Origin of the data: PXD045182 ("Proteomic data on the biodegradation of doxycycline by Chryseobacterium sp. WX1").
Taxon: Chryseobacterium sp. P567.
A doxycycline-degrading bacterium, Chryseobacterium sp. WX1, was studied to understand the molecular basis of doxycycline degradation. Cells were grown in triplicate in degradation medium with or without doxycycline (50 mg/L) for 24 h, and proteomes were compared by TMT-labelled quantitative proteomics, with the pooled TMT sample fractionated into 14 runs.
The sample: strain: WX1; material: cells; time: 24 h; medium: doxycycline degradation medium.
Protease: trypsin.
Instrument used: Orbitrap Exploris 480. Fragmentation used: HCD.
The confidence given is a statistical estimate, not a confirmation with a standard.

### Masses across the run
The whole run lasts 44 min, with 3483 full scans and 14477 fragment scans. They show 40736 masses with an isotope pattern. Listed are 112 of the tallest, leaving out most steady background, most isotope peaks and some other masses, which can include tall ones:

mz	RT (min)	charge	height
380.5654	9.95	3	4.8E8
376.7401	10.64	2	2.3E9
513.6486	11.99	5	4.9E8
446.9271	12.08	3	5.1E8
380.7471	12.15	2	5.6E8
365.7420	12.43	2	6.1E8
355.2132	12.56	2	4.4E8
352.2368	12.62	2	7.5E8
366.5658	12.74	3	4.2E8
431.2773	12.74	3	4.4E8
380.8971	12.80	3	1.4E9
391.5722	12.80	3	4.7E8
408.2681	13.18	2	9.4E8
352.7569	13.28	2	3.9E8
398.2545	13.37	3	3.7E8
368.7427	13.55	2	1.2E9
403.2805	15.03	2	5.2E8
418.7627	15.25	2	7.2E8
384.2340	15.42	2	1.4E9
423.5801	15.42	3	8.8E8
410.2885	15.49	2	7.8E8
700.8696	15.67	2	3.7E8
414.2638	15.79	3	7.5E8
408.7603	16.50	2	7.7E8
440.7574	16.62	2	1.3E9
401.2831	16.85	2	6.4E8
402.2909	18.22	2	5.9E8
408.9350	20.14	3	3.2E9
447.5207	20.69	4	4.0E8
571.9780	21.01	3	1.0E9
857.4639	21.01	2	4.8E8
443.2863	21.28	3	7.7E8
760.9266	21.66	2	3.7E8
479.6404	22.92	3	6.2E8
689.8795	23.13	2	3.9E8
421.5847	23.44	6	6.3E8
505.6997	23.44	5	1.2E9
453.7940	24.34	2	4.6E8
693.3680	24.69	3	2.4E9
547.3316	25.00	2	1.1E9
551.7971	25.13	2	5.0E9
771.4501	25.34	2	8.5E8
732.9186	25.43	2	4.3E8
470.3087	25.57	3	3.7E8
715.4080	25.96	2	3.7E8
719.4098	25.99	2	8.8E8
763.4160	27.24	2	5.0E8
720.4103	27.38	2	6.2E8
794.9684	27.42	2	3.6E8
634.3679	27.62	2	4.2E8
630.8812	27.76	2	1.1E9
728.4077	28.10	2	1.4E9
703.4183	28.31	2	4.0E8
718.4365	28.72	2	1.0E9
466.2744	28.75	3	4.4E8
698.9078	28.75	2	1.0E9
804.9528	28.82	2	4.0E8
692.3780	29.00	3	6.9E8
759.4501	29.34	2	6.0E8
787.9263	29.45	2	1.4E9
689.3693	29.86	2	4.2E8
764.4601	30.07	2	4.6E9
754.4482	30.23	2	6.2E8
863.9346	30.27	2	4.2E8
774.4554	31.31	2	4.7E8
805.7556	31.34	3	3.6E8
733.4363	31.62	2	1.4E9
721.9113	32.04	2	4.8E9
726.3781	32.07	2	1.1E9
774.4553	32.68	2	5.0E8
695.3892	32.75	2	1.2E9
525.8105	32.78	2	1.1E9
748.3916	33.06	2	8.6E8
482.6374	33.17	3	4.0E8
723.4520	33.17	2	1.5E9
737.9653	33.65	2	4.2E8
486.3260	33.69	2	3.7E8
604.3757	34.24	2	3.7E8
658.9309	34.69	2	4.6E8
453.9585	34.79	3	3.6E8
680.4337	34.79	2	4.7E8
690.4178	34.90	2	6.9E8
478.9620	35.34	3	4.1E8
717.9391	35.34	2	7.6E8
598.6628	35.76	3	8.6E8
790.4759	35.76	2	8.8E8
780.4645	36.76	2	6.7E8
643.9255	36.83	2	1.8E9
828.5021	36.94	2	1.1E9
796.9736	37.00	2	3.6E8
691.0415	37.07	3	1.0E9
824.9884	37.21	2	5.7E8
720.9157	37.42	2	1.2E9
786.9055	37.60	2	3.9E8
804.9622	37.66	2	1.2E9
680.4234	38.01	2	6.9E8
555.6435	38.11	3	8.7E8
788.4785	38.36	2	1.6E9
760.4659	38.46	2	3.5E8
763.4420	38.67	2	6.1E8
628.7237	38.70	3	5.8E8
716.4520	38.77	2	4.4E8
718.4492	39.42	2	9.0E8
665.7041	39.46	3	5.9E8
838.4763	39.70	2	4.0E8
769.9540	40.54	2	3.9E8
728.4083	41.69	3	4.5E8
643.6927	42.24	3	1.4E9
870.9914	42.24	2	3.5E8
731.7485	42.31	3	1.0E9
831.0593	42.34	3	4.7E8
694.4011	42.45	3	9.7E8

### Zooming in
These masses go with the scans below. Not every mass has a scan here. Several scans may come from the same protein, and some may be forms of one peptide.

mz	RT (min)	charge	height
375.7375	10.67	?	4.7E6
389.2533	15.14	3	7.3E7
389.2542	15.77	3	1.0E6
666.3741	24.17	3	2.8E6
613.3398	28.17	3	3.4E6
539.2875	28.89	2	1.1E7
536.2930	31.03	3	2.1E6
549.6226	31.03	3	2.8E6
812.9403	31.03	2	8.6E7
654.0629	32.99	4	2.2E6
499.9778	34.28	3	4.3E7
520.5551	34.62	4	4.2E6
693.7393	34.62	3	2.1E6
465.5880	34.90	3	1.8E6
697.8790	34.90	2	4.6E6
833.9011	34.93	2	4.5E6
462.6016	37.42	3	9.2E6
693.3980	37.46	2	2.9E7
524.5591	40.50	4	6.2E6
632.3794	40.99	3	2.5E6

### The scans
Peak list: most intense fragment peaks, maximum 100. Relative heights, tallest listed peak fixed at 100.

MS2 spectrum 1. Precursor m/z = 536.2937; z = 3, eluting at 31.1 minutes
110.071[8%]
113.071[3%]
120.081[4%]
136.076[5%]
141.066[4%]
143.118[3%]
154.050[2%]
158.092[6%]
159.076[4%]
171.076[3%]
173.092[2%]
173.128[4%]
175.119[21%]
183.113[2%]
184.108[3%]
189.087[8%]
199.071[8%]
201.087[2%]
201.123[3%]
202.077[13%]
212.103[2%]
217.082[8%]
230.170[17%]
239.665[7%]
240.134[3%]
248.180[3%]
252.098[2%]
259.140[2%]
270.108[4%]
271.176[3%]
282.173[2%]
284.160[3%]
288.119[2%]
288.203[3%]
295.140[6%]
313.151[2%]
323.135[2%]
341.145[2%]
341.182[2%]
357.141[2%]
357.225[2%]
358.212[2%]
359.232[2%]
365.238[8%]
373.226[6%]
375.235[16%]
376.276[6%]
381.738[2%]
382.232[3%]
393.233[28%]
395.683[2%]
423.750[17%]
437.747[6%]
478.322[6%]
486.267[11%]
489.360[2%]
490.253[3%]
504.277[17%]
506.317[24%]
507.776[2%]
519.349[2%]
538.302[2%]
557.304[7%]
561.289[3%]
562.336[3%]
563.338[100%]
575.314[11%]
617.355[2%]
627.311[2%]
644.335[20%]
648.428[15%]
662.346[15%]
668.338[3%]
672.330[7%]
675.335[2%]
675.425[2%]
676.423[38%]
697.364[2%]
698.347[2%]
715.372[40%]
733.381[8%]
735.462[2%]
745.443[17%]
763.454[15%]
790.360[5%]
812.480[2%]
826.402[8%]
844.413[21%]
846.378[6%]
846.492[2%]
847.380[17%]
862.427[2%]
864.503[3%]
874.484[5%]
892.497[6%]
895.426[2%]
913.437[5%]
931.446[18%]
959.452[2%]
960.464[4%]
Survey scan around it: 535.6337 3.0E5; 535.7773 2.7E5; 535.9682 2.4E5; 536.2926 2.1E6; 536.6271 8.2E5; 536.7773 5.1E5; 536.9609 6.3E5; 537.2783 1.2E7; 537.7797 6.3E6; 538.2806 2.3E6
Peak assignments: y1+ +R at 175.119, y2+ +I at 288.203, y3+ +S at 375.235, y4+ +E at 504.277, y5+ +A at 575.314, y6+ +S(-h2o) at 644.335, y7+ +A at 715.372, y8+ +E at 844.413, y9+ +S at 931.446, b1+ +(tmt)-Y at 393.233, b2+ +L at 506.317, b3+ +G at 563.338, b4+ +L at 676.423, b5+ +S at 763.454, b6+ +E at 892.497, y1-NH3+ at 158.092, y2-NH3+ at 271.176, y3-H2O+ at 357.225, y3-NH3+ at 358.212, y4-H2O+ at 486.267, y5-H2O+ at 557.304, y6-NH3+ at 627.311, y7-H2O+ at 697.364, y7-NH3+ at 698.347, y8-H2O+ at 826.402, y9-H2O+ at 913.437, b5-H2O+ at 745.443, b6-H2O+ at 874.484, a1+ at 365.238, a2+ at 478.322, a4+ at 648.428, a5+ at 735.462, a6+ at 864.503, internal AS(-h2o)-CO at 113.071, internal AS(-h2o) at 141.066, internal EA-CO at 173.092, internal LS-CO at 173.128, internal LS-H2O at 183.113, internal SE-CO at 189.087, internal SE-H2O at 199.071, internal EA at 201.087, internal LS at 201.123, internal AS(-h2o)A at 212.103, internal SE at 217.082, internal EAS(-h2o)-H2O at 252.098, internal EAS(-h2o) at 270.108, internal SEA at 288.119, internal EAS(-h2o)A at 341.145, internal SEAS(-h2o) at 357.141, imm(Y) at 136.076, whole tag at 230.170
Match: (tmt)-YLGLSEAS(-h2o)AESIR, probability 0.90
Protein: Aldo/keto reductase (EU348_09665, A0A411DM72, Chryseobacterium indologenes)

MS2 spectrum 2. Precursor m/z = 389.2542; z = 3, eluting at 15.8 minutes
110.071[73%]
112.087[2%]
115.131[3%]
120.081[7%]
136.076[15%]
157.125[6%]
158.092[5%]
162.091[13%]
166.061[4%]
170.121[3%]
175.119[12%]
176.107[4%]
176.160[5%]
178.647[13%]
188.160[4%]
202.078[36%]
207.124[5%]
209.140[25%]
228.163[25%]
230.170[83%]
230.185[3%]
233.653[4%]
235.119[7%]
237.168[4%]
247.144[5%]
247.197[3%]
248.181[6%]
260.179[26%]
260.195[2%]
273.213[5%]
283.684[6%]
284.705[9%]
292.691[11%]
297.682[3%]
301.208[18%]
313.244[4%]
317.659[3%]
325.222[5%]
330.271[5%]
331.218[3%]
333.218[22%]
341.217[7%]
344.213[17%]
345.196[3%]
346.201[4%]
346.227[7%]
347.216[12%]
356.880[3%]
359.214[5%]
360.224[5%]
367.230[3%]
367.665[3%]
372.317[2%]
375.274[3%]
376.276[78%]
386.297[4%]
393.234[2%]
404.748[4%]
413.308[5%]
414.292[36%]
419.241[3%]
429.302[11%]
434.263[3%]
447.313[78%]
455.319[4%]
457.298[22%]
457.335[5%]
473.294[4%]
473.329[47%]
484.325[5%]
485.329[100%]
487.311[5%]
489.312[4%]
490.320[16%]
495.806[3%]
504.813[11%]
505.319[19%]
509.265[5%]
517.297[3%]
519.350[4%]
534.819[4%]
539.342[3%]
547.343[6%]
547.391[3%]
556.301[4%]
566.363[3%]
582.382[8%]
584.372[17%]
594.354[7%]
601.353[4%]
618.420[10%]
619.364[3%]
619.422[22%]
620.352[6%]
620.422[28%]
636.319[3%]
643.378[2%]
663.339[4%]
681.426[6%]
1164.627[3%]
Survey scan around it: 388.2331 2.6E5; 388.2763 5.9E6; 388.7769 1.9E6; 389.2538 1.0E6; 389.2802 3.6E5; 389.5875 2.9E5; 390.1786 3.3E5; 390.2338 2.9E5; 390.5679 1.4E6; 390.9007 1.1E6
Peak assignments: y1+ +K(tmt) at 376.276, y2+ +A at 447.313, y3+ +H at 584.372, y3++ at 292.691, y4+ +P at 681.426, y4++ at 341.217, b1+ +(tmt)-A at 301.208, b2+ +I at 414.292, b3+ +A at 485.329, b4+ +P at 582.382, b5++ +H at 360.224, y2-H2O+ at 429.302, y3-H2O+ at 566.363, a1+ at 273.213, a2+ at 386.297, a3+ at 457.335, internal IAPH at 419.241, imm(H) at 110.071, whole tag at 230.170
Match: (tmt)-AIAPHAK(tmt), probability 0.98
Protein: TROVE domain-containing protein (EG352_19395, A0AAD0YVD6, Chryseobacterium indologenes)

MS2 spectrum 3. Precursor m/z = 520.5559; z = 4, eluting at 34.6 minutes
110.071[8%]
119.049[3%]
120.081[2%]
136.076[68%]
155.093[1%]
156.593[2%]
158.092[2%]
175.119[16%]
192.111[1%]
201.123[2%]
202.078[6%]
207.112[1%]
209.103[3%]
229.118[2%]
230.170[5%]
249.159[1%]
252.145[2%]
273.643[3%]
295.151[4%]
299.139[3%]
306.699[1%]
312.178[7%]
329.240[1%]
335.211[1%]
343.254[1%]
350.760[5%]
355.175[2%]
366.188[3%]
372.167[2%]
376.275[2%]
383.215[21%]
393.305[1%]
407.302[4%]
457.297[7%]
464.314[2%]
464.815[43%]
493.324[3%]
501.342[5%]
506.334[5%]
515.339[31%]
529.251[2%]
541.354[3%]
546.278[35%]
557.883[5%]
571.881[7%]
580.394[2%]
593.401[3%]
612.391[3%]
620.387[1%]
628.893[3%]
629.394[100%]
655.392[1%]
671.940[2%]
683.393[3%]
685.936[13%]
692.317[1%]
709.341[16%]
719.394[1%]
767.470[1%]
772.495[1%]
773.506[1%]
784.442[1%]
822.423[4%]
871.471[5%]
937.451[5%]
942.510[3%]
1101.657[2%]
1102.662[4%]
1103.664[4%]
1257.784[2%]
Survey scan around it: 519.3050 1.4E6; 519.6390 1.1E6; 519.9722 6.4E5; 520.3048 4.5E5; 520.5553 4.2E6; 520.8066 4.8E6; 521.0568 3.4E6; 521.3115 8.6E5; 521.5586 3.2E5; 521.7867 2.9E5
Peak assignments: y1+ +R at 175.119, y2+ +H at 312.178, y2++ at 156.593, y3+ +A at 383.215, y3++ at 192.111, y4+ +Y at 546.278, y4++ at 273.643, y5+ +Y at 709.341, y5++ at 355.175, y6+ +L at 822.423, y7+ +D at 937.451, b1+ +(tmt)-L at 343.254, b2++ +K(tmt) at 350.760, b3++ +I at 407.302, b4++ +D at 464.815, b5++ +T at 515.339, b6++ +I at 571.881, b7+ +D at 1257.784, b7++ at 629.394, b8++ +L at 685.936, b9++ +Y at 767.470, y1-NH3+ at 158.092, y2-NH3+ at 295.151, y3-NH3+ at 366.188, y4-NH3+ at 529.251, y5-NH3+ at 692.317, b5-H2O++ at 506.334, b7-H2O++ at 620.387, internal ID-CO at 201.123, internal AH at 209.103, internal ID at 229.118, internal YAH at 372.167, imm(H) at 110.071, imm(Y) at 136.076, whole tag at 230.170
Match: (tmt)-LK(tmt)IDTIDLYYAHR, probability 0.99
Protein: Aldo/keto reductase (EU348_09665, A0A411DM72, Chryseobacterium indologenes)

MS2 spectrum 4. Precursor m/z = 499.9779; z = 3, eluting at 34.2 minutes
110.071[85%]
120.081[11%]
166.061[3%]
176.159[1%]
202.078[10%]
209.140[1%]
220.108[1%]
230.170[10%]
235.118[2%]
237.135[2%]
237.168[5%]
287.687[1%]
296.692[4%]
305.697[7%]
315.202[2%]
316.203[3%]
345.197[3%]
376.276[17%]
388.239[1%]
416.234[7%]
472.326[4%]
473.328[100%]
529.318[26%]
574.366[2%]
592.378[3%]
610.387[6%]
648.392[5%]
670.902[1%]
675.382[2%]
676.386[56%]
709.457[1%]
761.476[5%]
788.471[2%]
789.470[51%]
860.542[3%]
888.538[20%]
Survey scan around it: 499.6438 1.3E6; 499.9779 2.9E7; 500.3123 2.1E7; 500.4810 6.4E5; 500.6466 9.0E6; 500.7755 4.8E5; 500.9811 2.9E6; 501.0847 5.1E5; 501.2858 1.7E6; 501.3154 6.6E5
Peak assignments: y1+ +K(tmt) at 376.276, y2+ +P at 473.328, y2++ at 237.168, y3+ +H at 610.387, y3++ at 305.697, y4+ +V at 709.457, b1+ +(tmt)-D at 345.197, b2+ +A at 416.234, b3+ +L at 529.318, b4+ +F at 676.386, b5+ +L at 789.470, b6+ +V at 888.538, y3-H2O+ at 592.378, a2+ at 388.239, a4+ at 648.392, a5+ at 761.476, a6+ at 860.542, internal VH-CO at 209.140, internal HP at 235.118, internal VH at 237.135, imm(H) at 110.071, imm(F) at 120.081, whole tag at 230.170
Match: (tmt)-DALFLVHPK(tmt), probability 0.99
Protein: TROVE domain-containing protein (EG352_19395, A0AAD0YVD6, Chryseobacterium indologenes)

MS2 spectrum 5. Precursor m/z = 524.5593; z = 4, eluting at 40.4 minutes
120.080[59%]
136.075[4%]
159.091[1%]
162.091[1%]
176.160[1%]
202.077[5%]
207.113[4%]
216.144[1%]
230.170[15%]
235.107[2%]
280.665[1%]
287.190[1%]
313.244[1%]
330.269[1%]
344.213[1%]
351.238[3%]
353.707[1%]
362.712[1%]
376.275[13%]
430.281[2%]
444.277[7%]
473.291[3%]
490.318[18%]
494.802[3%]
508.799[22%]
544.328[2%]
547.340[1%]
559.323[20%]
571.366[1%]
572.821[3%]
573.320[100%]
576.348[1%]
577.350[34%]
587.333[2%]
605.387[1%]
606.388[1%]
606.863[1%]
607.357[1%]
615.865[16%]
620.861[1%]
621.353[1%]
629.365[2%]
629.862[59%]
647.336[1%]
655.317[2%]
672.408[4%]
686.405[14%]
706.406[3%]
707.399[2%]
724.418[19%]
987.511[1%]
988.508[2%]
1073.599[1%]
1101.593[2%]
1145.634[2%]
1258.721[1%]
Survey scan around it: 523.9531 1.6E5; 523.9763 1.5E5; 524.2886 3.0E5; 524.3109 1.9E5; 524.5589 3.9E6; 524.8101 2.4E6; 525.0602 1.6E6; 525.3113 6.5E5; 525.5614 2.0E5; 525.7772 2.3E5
Peak assignments: y1+ +K(tmt) at 376.275, y2+ +N at 490.318, y3+ +S at 577.350, y4+ +F at 724.418, y4++ at 362.712, b1+ +(tmt)-N at 344.213, b2++ +K(tmt) at 351.238, b3++ +W at 444.277, b4++ +E at 508.799, b5+ +E at 1145.634, b5++ at 573.320, b6+ +L at 1258.721, b6++ at 629.862, b7++ +I at 686.405, y2-NH3+ at 473.291, y3-NH3++ at 280.665, y4-H2O+ at 706.406, y4-H2O++ at 353.707, b6-H2O++ at 620.861, b6-NH3++ at 621.353, internal FS-CO at 207.113, internal FS at 235.107, imm(F) at 120.080, imm(W) at 159.091, whole tag at 230.170
Match: (tmt)-NK(tmt)WEELIFSNK(tmt), probability 0.99
Protein: TROVE domain-containing protein (EG352_19395, A0AAD0YVD6, Chryseobacterium indologenes)

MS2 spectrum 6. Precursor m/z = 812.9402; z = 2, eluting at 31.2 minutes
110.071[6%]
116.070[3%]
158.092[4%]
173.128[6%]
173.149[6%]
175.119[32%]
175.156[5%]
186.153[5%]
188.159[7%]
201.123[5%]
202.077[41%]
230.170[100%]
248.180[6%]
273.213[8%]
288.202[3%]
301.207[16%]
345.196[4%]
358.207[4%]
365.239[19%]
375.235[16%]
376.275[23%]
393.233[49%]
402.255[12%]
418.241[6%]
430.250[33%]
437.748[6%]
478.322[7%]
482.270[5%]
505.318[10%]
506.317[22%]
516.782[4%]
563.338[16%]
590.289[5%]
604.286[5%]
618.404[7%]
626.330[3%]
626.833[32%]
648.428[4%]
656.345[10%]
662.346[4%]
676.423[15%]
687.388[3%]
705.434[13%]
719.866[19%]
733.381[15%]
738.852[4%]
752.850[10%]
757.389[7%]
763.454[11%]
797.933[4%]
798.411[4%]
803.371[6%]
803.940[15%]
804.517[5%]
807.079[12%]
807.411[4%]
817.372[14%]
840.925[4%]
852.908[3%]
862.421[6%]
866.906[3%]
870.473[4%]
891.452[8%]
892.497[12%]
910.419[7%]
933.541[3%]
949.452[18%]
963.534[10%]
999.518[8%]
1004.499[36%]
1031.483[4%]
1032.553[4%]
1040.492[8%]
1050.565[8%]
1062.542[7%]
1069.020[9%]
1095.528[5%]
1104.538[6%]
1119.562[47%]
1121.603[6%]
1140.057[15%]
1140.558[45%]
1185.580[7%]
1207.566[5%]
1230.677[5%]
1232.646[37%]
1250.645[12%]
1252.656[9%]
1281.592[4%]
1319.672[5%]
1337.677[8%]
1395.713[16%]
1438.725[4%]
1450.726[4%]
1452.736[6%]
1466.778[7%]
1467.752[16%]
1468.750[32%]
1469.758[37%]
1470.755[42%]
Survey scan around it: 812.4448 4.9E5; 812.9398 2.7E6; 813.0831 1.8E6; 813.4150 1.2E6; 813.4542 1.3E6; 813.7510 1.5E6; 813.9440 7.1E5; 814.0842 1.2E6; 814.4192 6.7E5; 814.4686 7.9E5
Peak assignments: y1+ +R at 175.119, y2+ +I at 288.202, y3+ +S at 375.235, y6+ +SAE at 662.346, y7+ +A at 733.381, y8+ +E at 862.421, y9+ +S at 949.452, y10+ +L at 1062.542, y11+ +G at 1119.562, y12+ +L at 1232.646, b1+ +(tmt)-Y at 393.233, b2+ +L at 506.317, b3+ +G at 563.338, b4+ +L at 676.423, b5+ +S at 763.454, b6+ +E at 892.497, b7+ +A at 963.534, b8+ +S at 1050.565, b9+ +A at 1121.603, b10+ +E at 1250.645, b11+ +S at 1337.677, y1-NH3+ at 158.092, y3-NH3+ at 358.207, b8-H2O+ at 1032.553, b11-H2O+ at 1319.672, a1+ at 365.239, a2+ at 478.322, a4+ at 648.428, parent-H2O++ at 803.940, whole tag at 230.170
Match: (tmt)-YLGLSEASAESIR, probability 0.50 / (tmt)-YIGLSEASAESLR, probability 0.50
Protein: Aldo/keto reductase (EU348_09665, A0A411DM72, Chryseobacterium indologenes)

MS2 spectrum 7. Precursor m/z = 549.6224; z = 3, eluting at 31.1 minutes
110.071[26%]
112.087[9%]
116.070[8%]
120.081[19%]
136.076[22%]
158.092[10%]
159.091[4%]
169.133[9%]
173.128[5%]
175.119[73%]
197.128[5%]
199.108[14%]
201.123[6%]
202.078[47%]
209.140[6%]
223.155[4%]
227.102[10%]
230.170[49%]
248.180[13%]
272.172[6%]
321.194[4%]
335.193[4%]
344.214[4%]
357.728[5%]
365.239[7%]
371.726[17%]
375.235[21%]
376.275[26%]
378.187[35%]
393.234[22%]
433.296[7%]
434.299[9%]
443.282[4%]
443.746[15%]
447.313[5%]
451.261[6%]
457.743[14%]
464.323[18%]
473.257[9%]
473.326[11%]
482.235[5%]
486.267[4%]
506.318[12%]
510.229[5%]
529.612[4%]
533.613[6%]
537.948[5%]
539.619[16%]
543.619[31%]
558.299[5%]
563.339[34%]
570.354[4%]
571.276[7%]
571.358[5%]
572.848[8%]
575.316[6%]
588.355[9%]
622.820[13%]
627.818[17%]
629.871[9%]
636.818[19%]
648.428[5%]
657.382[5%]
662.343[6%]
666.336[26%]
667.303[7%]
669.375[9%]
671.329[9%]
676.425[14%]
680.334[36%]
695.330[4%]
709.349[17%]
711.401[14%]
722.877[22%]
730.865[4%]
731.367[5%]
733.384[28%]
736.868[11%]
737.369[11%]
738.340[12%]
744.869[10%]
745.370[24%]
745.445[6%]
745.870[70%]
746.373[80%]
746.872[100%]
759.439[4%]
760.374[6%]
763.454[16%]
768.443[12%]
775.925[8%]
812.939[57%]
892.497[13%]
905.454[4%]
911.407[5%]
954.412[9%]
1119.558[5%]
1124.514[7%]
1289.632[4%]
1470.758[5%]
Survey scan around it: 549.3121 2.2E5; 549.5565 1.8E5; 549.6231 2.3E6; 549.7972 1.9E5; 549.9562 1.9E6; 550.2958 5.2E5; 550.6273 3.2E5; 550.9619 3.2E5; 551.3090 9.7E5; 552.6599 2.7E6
Compared with scan 1, the neutral mass is about 39.99 Da heavier. Shared peaks include scan 1's b1+, b2+, b3+, b4+, b5+, y1+, y3+ and y5+.
Peak assignments: y1+ +R at 175.119, y3+ +SI at 375.235, y5+ +AE at 575.316, y6+ +S at 662.343, y7+ +A at 733.384, y11++ at 571.276, y12++ +L at 627.818, b1+ +(tmt)-Y at 393.234, b2+ +L at 506.318, b3+ +G at 563.339, b4+ +L at 676.425, b5+ +S at 763.454, y1-NH3+ at 158.092, y4-H2O+ at 486.267, y9-NH3+ at 954.412, y11-NH3+ at 1124.514, b5-H2O+ at 745.445, a1+ at 365.239, a4+ at 648.428, parent-H2O+++ at 543.619, imm(R-NH3) at 112.087, imm(Y) at 136.076, whole tag at 230.170
Match: (tmt)-YLGLSEASAESIR with a sodium ion in place of a proton (+21.982 Da); the site is not settled, probability 0.60 / (tmt)-YIGLSEASAESLR with a sodium ion in place of a proton (+21.982 Da); the site is not settled, probability 0.25
Protein: Aldo/keto reductase (EU348_09665, A0A411DM72, Chryseobacterium indologenes)

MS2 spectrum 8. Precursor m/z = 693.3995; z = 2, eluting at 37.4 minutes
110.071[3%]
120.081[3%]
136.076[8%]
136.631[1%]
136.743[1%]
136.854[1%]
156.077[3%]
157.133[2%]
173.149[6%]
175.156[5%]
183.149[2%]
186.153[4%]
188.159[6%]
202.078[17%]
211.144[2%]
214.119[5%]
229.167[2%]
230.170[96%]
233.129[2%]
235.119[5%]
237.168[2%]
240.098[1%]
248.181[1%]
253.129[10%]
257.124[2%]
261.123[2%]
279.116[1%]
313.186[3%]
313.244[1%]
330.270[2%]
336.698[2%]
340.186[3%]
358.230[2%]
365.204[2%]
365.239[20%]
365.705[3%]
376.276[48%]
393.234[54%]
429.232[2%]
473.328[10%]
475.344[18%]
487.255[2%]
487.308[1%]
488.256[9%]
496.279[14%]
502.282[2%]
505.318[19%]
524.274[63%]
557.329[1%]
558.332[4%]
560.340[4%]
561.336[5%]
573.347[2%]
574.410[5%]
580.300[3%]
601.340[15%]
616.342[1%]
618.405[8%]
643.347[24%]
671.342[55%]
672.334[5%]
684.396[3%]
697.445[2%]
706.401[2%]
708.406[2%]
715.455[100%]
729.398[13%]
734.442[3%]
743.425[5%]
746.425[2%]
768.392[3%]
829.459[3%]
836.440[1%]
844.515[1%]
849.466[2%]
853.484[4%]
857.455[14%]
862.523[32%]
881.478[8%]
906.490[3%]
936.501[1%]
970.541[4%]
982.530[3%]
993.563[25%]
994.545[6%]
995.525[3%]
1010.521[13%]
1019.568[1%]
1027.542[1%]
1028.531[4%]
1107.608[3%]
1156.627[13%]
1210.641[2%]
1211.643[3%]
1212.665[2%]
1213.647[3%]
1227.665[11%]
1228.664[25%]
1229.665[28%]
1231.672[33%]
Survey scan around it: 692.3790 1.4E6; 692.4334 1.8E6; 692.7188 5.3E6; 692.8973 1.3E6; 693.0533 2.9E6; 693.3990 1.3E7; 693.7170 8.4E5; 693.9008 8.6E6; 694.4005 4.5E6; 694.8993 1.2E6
Peak assignments: y1+ +K(tmt) at 376.276, y2+ +E at 505.318, y3+ +L at 618.405, y4+ +P at 715.455, y4++ at 358.230, y5+ +F at 862.523, y6+ +M at 993.563, b1+ +(tmt)-Y at 393.234, b2+ +M at 524.274, b3+ +F at 671.342, b4+ +P at 768.392, b5+ +L at 881.478, b6+ +E at 1010.521, y2-H2O+ at 487.308, y4-H2O+ at 697.445, y5-H2O+ at 844.515, a1+ at 365.239, a2+ at 496.279, a3+ at 643.347, a5+ at 853.484, a6+ at 982.530, parent-H2O++ at 684.396, internal PL-CO at 183.149, internal PL at 211.144, internal MF at 279.116, internal PLE at 340.186, internal FPLE at 487.255, imm(F) at 120.081, imm(Y) at 136.076, whole tag at 230.170
Match: (tmt)-YMFPLEK(tmt), probability 0.99
Protein: Phosphopantetheine adenylyltransferase (coaD, A0A1Z3W805, Chryseobacterium indologenes)
Probable co-eluting peptide: (tmt)-EEIQQILGSDC(cam)VVK(tmt) (3+, m/z 692.72): y2+ at 475.344, b2+ at 488.256, y3+ at 574.410, b3+ at 601.340, b4+ at 729.398, y4+ at 734.442, y5+ at 849.466, b5+ at 857.455, y6+ at 936.501, b6+ at 970.541

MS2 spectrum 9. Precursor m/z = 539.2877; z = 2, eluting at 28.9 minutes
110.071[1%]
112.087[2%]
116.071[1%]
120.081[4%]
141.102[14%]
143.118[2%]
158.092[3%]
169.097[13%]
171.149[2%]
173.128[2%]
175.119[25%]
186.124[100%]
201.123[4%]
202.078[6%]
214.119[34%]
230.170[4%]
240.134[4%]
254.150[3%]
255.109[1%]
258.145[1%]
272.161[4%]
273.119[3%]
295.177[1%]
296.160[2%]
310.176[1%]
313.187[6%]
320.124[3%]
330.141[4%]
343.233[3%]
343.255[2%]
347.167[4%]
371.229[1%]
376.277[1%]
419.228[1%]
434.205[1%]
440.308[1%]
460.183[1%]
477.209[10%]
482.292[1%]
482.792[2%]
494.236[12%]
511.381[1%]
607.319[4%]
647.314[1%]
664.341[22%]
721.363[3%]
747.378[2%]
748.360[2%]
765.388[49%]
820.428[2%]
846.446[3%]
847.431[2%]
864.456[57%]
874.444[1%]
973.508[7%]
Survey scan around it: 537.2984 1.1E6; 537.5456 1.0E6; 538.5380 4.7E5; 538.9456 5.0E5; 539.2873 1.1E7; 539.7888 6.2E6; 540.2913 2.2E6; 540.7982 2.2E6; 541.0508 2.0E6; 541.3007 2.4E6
Peak assignments: y1+ +R at 175.119, y3+ +GD at 347.167, y4+ +F at 494.236, y5+ +I at 607.319, y6+ +G at 664.341, y7+ +T at 765.388, y8+ +V at 864.456, b2+ +NV at 214.119, b3+ +V at 313.187, y1-NH3+ at 158.092, y2-NH3+ at 273.119, y3-NH3+ at 330.141, y4-NH3+ at 477.209, y6-NH3+ at 647.314, y7-H2O+ at 747.378, y7-NH3+ at 748.360, y8-H2O+ at 846.446, y8-NH3+ at 847.431, b3-H2O+ at 295.177, b3-NH3+ at 296.160, a2+ at 186.124, internal VT-CO at 173.128, internal VT at 201.123, internal VTG-H2O at 240.134, internal TGI-H2O at 254.150, internal VTG at 258.145, internal TGI at 272.161, internal FGD at 320.124, internal VTGI at 371.229, internal TGIF at 419.228, imm(R-NH3) at 112.087, imm(F) at 120.081
Match: NVVTGIFGDR, probability 0.99
Protein: TROVE domain-containing protein (EG352_19395, A0AAD0YVD6, Chryseobacterium indologenes)

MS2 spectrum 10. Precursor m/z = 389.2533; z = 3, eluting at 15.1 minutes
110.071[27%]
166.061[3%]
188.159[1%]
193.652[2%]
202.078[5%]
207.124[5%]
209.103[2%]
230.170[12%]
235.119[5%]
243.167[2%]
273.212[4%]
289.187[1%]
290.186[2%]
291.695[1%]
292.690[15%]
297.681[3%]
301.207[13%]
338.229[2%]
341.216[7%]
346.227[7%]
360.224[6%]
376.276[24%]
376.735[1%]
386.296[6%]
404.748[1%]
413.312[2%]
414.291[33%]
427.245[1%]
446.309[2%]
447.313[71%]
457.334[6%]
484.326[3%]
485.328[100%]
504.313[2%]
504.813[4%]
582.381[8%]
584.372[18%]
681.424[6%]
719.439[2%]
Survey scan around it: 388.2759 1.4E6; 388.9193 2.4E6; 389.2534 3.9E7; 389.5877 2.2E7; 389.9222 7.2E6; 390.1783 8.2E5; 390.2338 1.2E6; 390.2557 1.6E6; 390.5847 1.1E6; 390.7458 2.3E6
Same precursor as scan 2. Shared peaks include that scan's b4+, b5++, y1+, y2+, y3+, y3++, y4+ and y4++.
Peak assignments: y1+ +K(tmt) at 376.276, y2+ +A at 447.313, y3+ +H at 584.372, y3++ at 292.690, y4+ +P at 681.424, y4++ at 341.216, y5++ +A at 376.735, y6+++ +I at 289.187, b1+ +(tmt)-A at 301.207, b2+ +I at 414.291, b3+ +A at 485.328, b4+ +P at 582.381, b5+ +H at 719.439, b5++ at 360.224, a1+ at 273.212, a2+ at 386.296, a3+ at 457.334, internal PH-CO at 207.124, internal HA at 209.103, internal PH at 235.119, imm(H) at 110.071, whole tag at 230.170
Match: (tmt)-AIAPHAK(tmt), probability 0.99
Protein: TROVE domain-containing protein (EG352_19395, A0AAD0YVD6, Chryseobacterium indologenes)

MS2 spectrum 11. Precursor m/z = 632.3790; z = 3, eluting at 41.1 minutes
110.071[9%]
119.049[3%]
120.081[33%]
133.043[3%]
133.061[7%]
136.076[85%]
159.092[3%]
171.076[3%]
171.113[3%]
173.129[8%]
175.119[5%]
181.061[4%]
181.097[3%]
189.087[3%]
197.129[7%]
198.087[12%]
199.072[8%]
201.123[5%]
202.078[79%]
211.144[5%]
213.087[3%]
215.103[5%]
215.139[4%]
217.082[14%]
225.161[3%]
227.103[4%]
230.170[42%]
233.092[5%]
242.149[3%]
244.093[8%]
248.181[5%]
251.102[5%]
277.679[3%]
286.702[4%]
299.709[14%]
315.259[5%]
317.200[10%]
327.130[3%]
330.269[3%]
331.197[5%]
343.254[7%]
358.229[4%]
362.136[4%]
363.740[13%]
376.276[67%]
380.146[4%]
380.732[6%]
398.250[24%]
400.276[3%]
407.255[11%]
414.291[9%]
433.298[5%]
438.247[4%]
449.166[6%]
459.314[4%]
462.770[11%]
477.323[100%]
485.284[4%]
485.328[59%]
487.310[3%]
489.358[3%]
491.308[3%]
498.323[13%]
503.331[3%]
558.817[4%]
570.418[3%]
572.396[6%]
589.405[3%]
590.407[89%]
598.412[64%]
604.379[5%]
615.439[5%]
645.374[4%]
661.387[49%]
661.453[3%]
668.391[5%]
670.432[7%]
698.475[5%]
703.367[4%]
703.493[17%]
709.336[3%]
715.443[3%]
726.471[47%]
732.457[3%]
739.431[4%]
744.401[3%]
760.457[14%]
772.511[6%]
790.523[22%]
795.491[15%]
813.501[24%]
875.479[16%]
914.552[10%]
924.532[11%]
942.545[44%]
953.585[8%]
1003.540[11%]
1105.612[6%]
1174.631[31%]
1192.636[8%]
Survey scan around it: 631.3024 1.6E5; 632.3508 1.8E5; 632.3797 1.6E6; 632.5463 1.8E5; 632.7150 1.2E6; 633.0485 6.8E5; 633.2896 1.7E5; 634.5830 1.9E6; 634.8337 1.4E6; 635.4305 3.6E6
Peak assignments: y1+ +K(tmt) at 376.276, y2+ +T at 477.323, y3+ +L at 590.407, y4+ +I at 703.493, y5+ +S at 790.523, y6+ +Y at 953.585, b1+ +(tmt)-I at 343.254, b2+ +A at 414.291, b3+ +A at 485.328, b4+ +L at 598.412, b5+ +Q at 726.471, b6+ +S at 813.501, b7+ +E at 942.545, b8+ +Y at 1105.612, b9+ +S at 1192.636, y2-H2O+ at 459.314, y3-H2O+ at 572.396, y3-H2O++ at 286.702, y5-H2O+ at 772.511, b6-H2O+ at 795.491, b7-H2O+ at 924.532, b9-H2O+ at 1174.631, a1+ at 315.259, a4+ at 570.418, a5+ at 698.475, a7+ at 914.552, internal SI-CO at 173.129, internal SE-CO at 189.087, internal LT-H2O at 197.129, internal SE-H2O at 199.072, internal SI at 201.123, internal LT at 215.139, internal SE at 217.082, internal YS-H2O at 233.092, internal LQ at 242.149, internal YS at 251.102, internal SEY-H2O at 362.136, internal SEY at 380.146, imm(Y) at 136.076, whole tag at 230.170
Match: (tmt)-IAALQSEYSILTK(tmt), probability 0.99
Protein: Aldo/keto reductase (EU348_09665, A0A411DM72, Chryseobacterium indologenes)

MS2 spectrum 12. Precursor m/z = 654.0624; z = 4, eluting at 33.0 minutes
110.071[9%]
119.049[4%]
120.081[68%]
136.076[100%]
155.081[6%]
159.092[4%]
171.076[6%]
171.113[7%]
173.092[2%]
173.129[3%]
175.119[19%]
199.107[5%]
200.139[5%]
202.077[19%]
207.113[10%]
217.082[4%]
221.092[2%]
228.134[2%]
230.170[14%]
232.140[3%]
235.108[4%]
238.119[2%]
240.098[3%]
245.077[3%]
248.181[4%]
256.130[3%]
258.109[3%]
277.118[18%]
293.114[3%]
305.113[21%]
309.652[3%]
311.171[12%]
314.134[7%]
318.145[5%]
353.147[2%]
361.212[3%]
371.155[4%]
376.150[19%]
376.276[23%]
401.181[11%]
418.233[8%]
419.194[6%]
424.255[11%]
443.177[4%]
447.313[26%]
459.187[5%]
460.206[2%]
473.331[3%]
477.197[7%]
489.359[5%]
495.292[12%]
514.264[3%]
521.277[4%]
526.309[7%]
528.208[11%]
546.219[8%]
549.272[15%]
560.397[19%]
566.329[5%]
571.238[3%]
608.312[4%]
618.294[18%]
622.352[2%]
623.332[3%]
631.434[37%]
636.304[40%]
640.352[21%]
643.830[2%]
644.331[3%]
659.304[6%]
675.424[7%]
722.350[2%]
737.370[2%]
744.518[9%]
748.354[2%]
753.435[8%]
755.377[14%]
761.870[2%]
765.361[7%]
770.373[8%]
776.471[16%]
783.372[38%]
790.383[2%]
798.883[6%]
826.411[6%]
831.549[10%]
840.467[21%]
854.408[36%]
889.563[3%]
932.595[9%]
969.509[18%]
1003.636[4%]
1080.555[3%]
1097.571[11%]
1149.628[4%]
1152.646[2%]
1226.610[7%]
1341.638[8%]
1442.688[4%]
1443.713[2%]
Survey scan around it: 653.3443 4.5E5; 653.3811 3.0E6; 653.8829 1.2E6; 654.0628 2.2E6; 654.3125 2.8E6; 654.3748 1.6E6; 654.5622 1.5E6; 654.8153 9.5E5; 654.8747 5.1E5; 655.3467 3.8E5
Peak assignments: y1+ +R at 175.119, y4+ +TLH at 526.309, y5+ +N at 640.352, y6+ +I at 753.435, y7+ +S at 840.467, y8+ +E at 969.509, y9+ +Q at 1097.571, y10+ +E at 1226.610, y11+ +D at 1341.638, y12+ +T at 1442.688, y13++ +P at 770.373, y14++ +G at 798.883, b1+ +(tmt)-M at 361.212, b2+ +G at 418.233, b3+ +M at 549.272, b4+ +S at 636.304, b5+ +F at 783.372, b6+ +A at 854.408, y5-NH3+ at 623.332, b4-H2O+ at 618.294, b5-H2O+ at 765.361, a3+ at 521.277, a4+ at 608.312, a5+ at 755.377, a6+ at 826.411, internal GP at 155.081, internal PT-CO at 171.113, internal PT at 199.107, internal IN-CO at 200.139, internal SF-CO at 207.113, internal TD at 217.082, internal YG at 221.092, internal IN at 228.134, internal SF at 235.108, internal GPT-H2O at 238.119, internal EQ-H2O at 240.098, internal DE at 245.077, internal GPT at 256.130, internal EQ at 258.109, internal PTD at 314.134, internal YGP at 318.145, internal GPTD at 371.155, internal YGPT at 419.194, internal PTDE at 443.177, internal PTDEQ at 571.238, imm(H) at 110.071, imm(F) at 120.081, imm(Y) at 136.076, whole tag at 230.170
Match: (tmt)-MGMSFAYGPTDEQESINTLHR, probability 0.99
Protein: Aldo/keto reductase (EU348_09665, A0A411DM72, Chryseobacterium indologenes)

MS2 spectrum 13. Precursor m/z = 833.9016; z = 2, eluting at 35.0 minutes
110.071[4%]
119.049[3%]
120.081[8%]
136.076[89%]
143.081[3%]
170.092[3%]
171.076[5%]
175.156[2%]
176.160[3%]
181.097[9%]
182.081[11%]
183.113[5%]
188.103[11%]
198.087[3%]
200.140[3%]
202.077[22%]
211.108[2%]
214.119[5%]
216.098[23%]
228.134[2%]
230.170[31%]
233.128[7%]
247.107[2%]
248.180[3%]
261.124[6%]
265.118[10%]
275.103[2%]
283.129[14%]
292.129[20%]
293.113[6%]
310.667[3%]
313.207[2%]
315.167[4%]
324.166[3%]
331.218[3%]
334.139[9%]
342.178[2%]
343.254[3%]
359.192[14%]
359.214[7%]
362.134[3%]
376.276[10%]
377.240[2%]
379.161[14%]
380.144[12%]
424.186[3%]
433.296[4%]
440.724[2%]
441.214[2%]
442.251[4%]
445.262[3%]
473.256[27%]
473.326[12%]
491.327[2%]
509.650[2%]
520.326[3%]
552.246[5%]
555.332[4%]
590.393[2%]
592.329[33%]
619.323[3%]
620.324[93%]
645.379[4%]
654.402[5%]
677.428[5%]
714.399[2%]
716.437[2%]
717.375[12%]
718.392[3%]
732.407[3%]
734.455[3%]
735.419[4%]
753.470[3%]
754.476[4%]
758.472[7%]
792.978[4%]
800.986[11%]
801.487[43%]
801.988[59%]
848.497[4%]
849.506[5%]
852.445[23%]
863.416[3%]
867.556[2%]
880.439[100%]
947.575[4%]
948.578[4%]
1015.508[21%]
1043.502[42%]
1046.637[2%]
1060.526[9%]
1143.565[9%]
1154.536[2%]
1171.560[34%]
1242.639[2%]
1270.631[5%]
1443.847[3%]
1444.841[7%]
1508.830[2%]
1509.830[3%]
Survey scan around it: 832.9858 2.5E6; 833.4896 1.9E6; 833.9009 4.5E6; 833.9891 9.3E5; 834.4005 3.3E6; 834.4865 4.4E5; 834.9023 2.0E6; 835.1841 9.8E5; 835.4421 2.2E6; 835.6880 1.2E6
Peak assignments: y1+ +Y at 182.081, y2+ +T at 283.129, b1+ +(tmt)-E at 359.214, b2+ +N at 473.256, b3+ +F at 620.324, b4+ +P at 717.375, b5+ +Y at 880.439, b6+ +Y at 1043.502, b7+ +Q at 1171.560, b8+ +V at 1270.631, y2-H2O+ at 265.118, y3-H2O+ at 379.161, y3-NH3+ at 380.144, b5-NH3+ at 863.416, b7-NH3+ at 1154.536, a1+ at 331.218, a2+ at 445.262, a3+ at 592.329, a5+ at 852.445, a6+ at 1015.508, a7+ at 1143.565, a8+ at 1242.639, internal NT-CO at 188.103, internal NT-H2O at 198.087, internal QV-CO at 200.140, internal VN at 214.119, internal NT at 216.098, internal QV at 228.134, internal PY-CO at 233.128, internal PY at 261.124, internal YQ at 292.129, internal VNT at 315.167, internal QVN at 342.178, internal PYY at 424.186, internal PYYQ at 552.246, imm(F) at 120.081, imm(Y) at 136.076, whole tag at 230.170
Match: (tmt)-ENFPYYQVNTY, probability 0.99
Protein: WG repeat-containing protein (EU348_03120, A0A411DIK7, Chryseobacterium indologenes)

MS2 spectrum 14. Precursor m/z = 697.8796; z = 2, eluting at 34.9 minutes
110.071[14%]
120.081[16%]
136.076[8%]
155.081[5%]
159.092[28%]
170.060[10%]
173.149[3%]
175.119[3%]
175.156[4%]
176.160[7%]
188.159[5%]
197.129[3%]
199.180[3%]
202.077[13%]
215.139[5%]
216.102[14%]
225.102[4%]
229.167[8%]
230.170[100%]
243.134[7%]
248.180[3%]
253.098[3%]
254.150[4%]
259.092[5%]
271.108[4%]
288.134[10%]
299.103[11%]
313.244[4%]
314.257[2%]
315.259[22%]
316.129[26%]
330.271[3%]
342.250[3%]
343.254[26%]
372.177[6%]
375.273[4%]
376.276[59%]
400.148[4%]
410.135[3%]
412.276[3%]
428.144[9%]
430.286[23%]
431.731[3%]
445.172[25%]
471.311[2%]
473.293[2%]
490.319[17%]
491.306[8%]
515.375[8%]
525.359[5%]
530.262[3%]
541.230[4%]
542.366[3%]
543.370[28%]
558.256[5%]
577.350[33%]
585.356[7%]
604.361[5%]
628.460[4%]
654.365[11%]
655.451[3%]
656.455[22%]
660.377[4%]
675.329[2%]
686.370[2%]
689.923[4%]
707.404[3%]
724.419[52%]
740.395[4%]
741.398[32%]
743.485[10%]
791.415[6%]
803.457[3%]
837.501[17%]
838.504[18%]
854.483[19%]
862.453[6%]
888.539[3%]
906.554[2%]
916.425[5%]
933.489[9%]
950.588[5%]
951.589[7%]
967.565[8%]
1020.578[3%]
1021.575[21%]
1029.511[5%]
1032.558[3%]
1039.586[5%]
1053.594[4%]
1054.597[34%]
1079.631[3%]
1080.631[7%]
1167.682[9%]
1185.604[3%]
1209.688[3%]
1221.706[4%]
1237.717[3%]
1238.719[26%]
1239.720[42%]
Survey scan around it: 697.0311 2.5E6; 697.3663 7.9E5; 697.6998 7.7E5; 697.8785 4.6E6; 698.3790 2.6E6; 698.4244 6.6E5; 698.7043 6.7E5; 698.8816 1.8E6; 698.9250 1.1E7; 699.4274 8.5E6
Against scan 5, the neutral mass is about 700.46 Da lighter. Shared peaks include scan 5's y1+, y2+, y3+ and y4+. Shifted by that mass: that scan's b5+ to 445.172 (b3+ here), b6+ to 558.256 (b4+ here).
Peak assignments: y1+ +K(tmt) at 376.276, y2+ +N at 490.319, y3+ +S at 577.350, y4+ +F at 724.419, y5+ +I at 837.501, y6+ +L at 950.588, y7+ +E at 1079.631, b2+ +WE at 316.129, b3+ +E at 445.172, b4+ +L at 558.256, y2-NH3+ at 473.293, a2+ at 288.134, a4+ at 530.262, internal EEL at 372.177, imm(F) at 120.081, imm(W) at 159.092, whole tag at 230.170
Match: WEELIFSNK(tmt), probability 0.99
Protein: TROVE domain-containing protein (EG352_19395, A0AAD0YVD6, Chryseobacterium indologenes)

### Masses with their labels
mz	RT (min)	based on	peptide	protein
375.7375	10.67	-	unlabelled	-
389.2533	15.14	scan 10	(tmt)-AIAPHAK(tmt)	TROVE domain-containing protein (A0AAD0YVD6)
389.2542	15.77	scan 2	(tmt)-AIAPHAK(tmt)	TROVE domain-containing protein (A0AAD0YVD6)
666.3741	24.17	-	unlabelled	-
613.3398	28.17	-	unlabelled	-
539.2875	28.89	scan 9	NVVTGIFGDR	TROVE domain-containing protein (A0AAD0YVD6)
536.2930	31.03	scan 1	(tmt)-YLGLSEAS(-h2o)AESIR	Aldo/keto reductase (A0A411DM72)
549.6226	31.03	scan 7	(tmt)-YLGLSEASAESIR + a sodium ion in place of a proton (+21.982 Da) (site open) (I or L uncertain)	Aldo/keto reductase (A0A411DM72)
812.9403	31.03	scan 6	(tmt)-YLGLSEASAESIR (I or L uncertain)	Aldo/keto reductase (A0A411DM72)
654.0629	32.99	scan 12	(tmt)-MGMSFAYGPTDEQESINTLHR	Aldo/keto reductase (A0A411DM72)
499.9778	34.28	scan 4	(tmt)-DALFLVHPK(tmt)	TROVE domain-containing protein (A0AAD0YVD6)
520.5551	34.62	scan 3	(tmt)-LK(tmt)IDTIDLYYAHR	Aldo/keto reductase (A0A411DM72)
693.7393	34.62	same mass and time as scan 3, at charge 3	(tmt)-LK(tmt)IDTIDLYYAHR	Aldo/keto reductase (A0A411DM72)
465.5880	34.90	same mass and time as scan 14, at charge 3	WEELIFSNK(tmt)	TROVE domain-containing protein (A0AAD0YVD6)
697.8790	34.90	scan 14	WEELIFSNK(tmt)	TROVE domain-containing protein (A0AAD0YVD6)
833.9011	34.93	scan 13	(tmt)-ENFPYYQVNTY	WG repeat-containing protein (A0A411DIK7)
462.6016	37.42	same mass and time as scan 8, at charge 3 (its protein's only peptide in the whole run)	(tmt)-YMFPLEK(tmt)	coaD (rests on one peptide)
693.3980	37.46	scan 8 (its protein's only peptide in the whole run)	(tmt)-YMFPLEK(tmt)	coaD (rests on one peptide)
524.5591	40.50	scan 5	(tmt)-NK(tmt)WEELIFSNK(tmt)	TROVE domain-containing protein (A0AAD0YVD6)
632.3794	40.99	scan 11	(tmt)-IAALQSEYSILTK(tmt)	Aldo/keto reductase (A0A411DM72)

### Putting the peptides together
- Scans 1, 3, 6, 7, 11 and 12: 4 peptides of Aldo/keto reductase (EU348_09665, A0A411DM72, Chryseobacterium indologenes). These scans cover residues 21-41, 119-131, 156-168 and 176-188 of its 333 residues.
- Scans 2, 4, 5, 9, 10 and 14: 5 peptides of TROVE domain-containing protein (EG352_19395, A0AAD0YVD6, Chryseobacterium indologenes). These scans cover residues 169-177, 225-235, 362-371 and 446-452 of its 505 residues.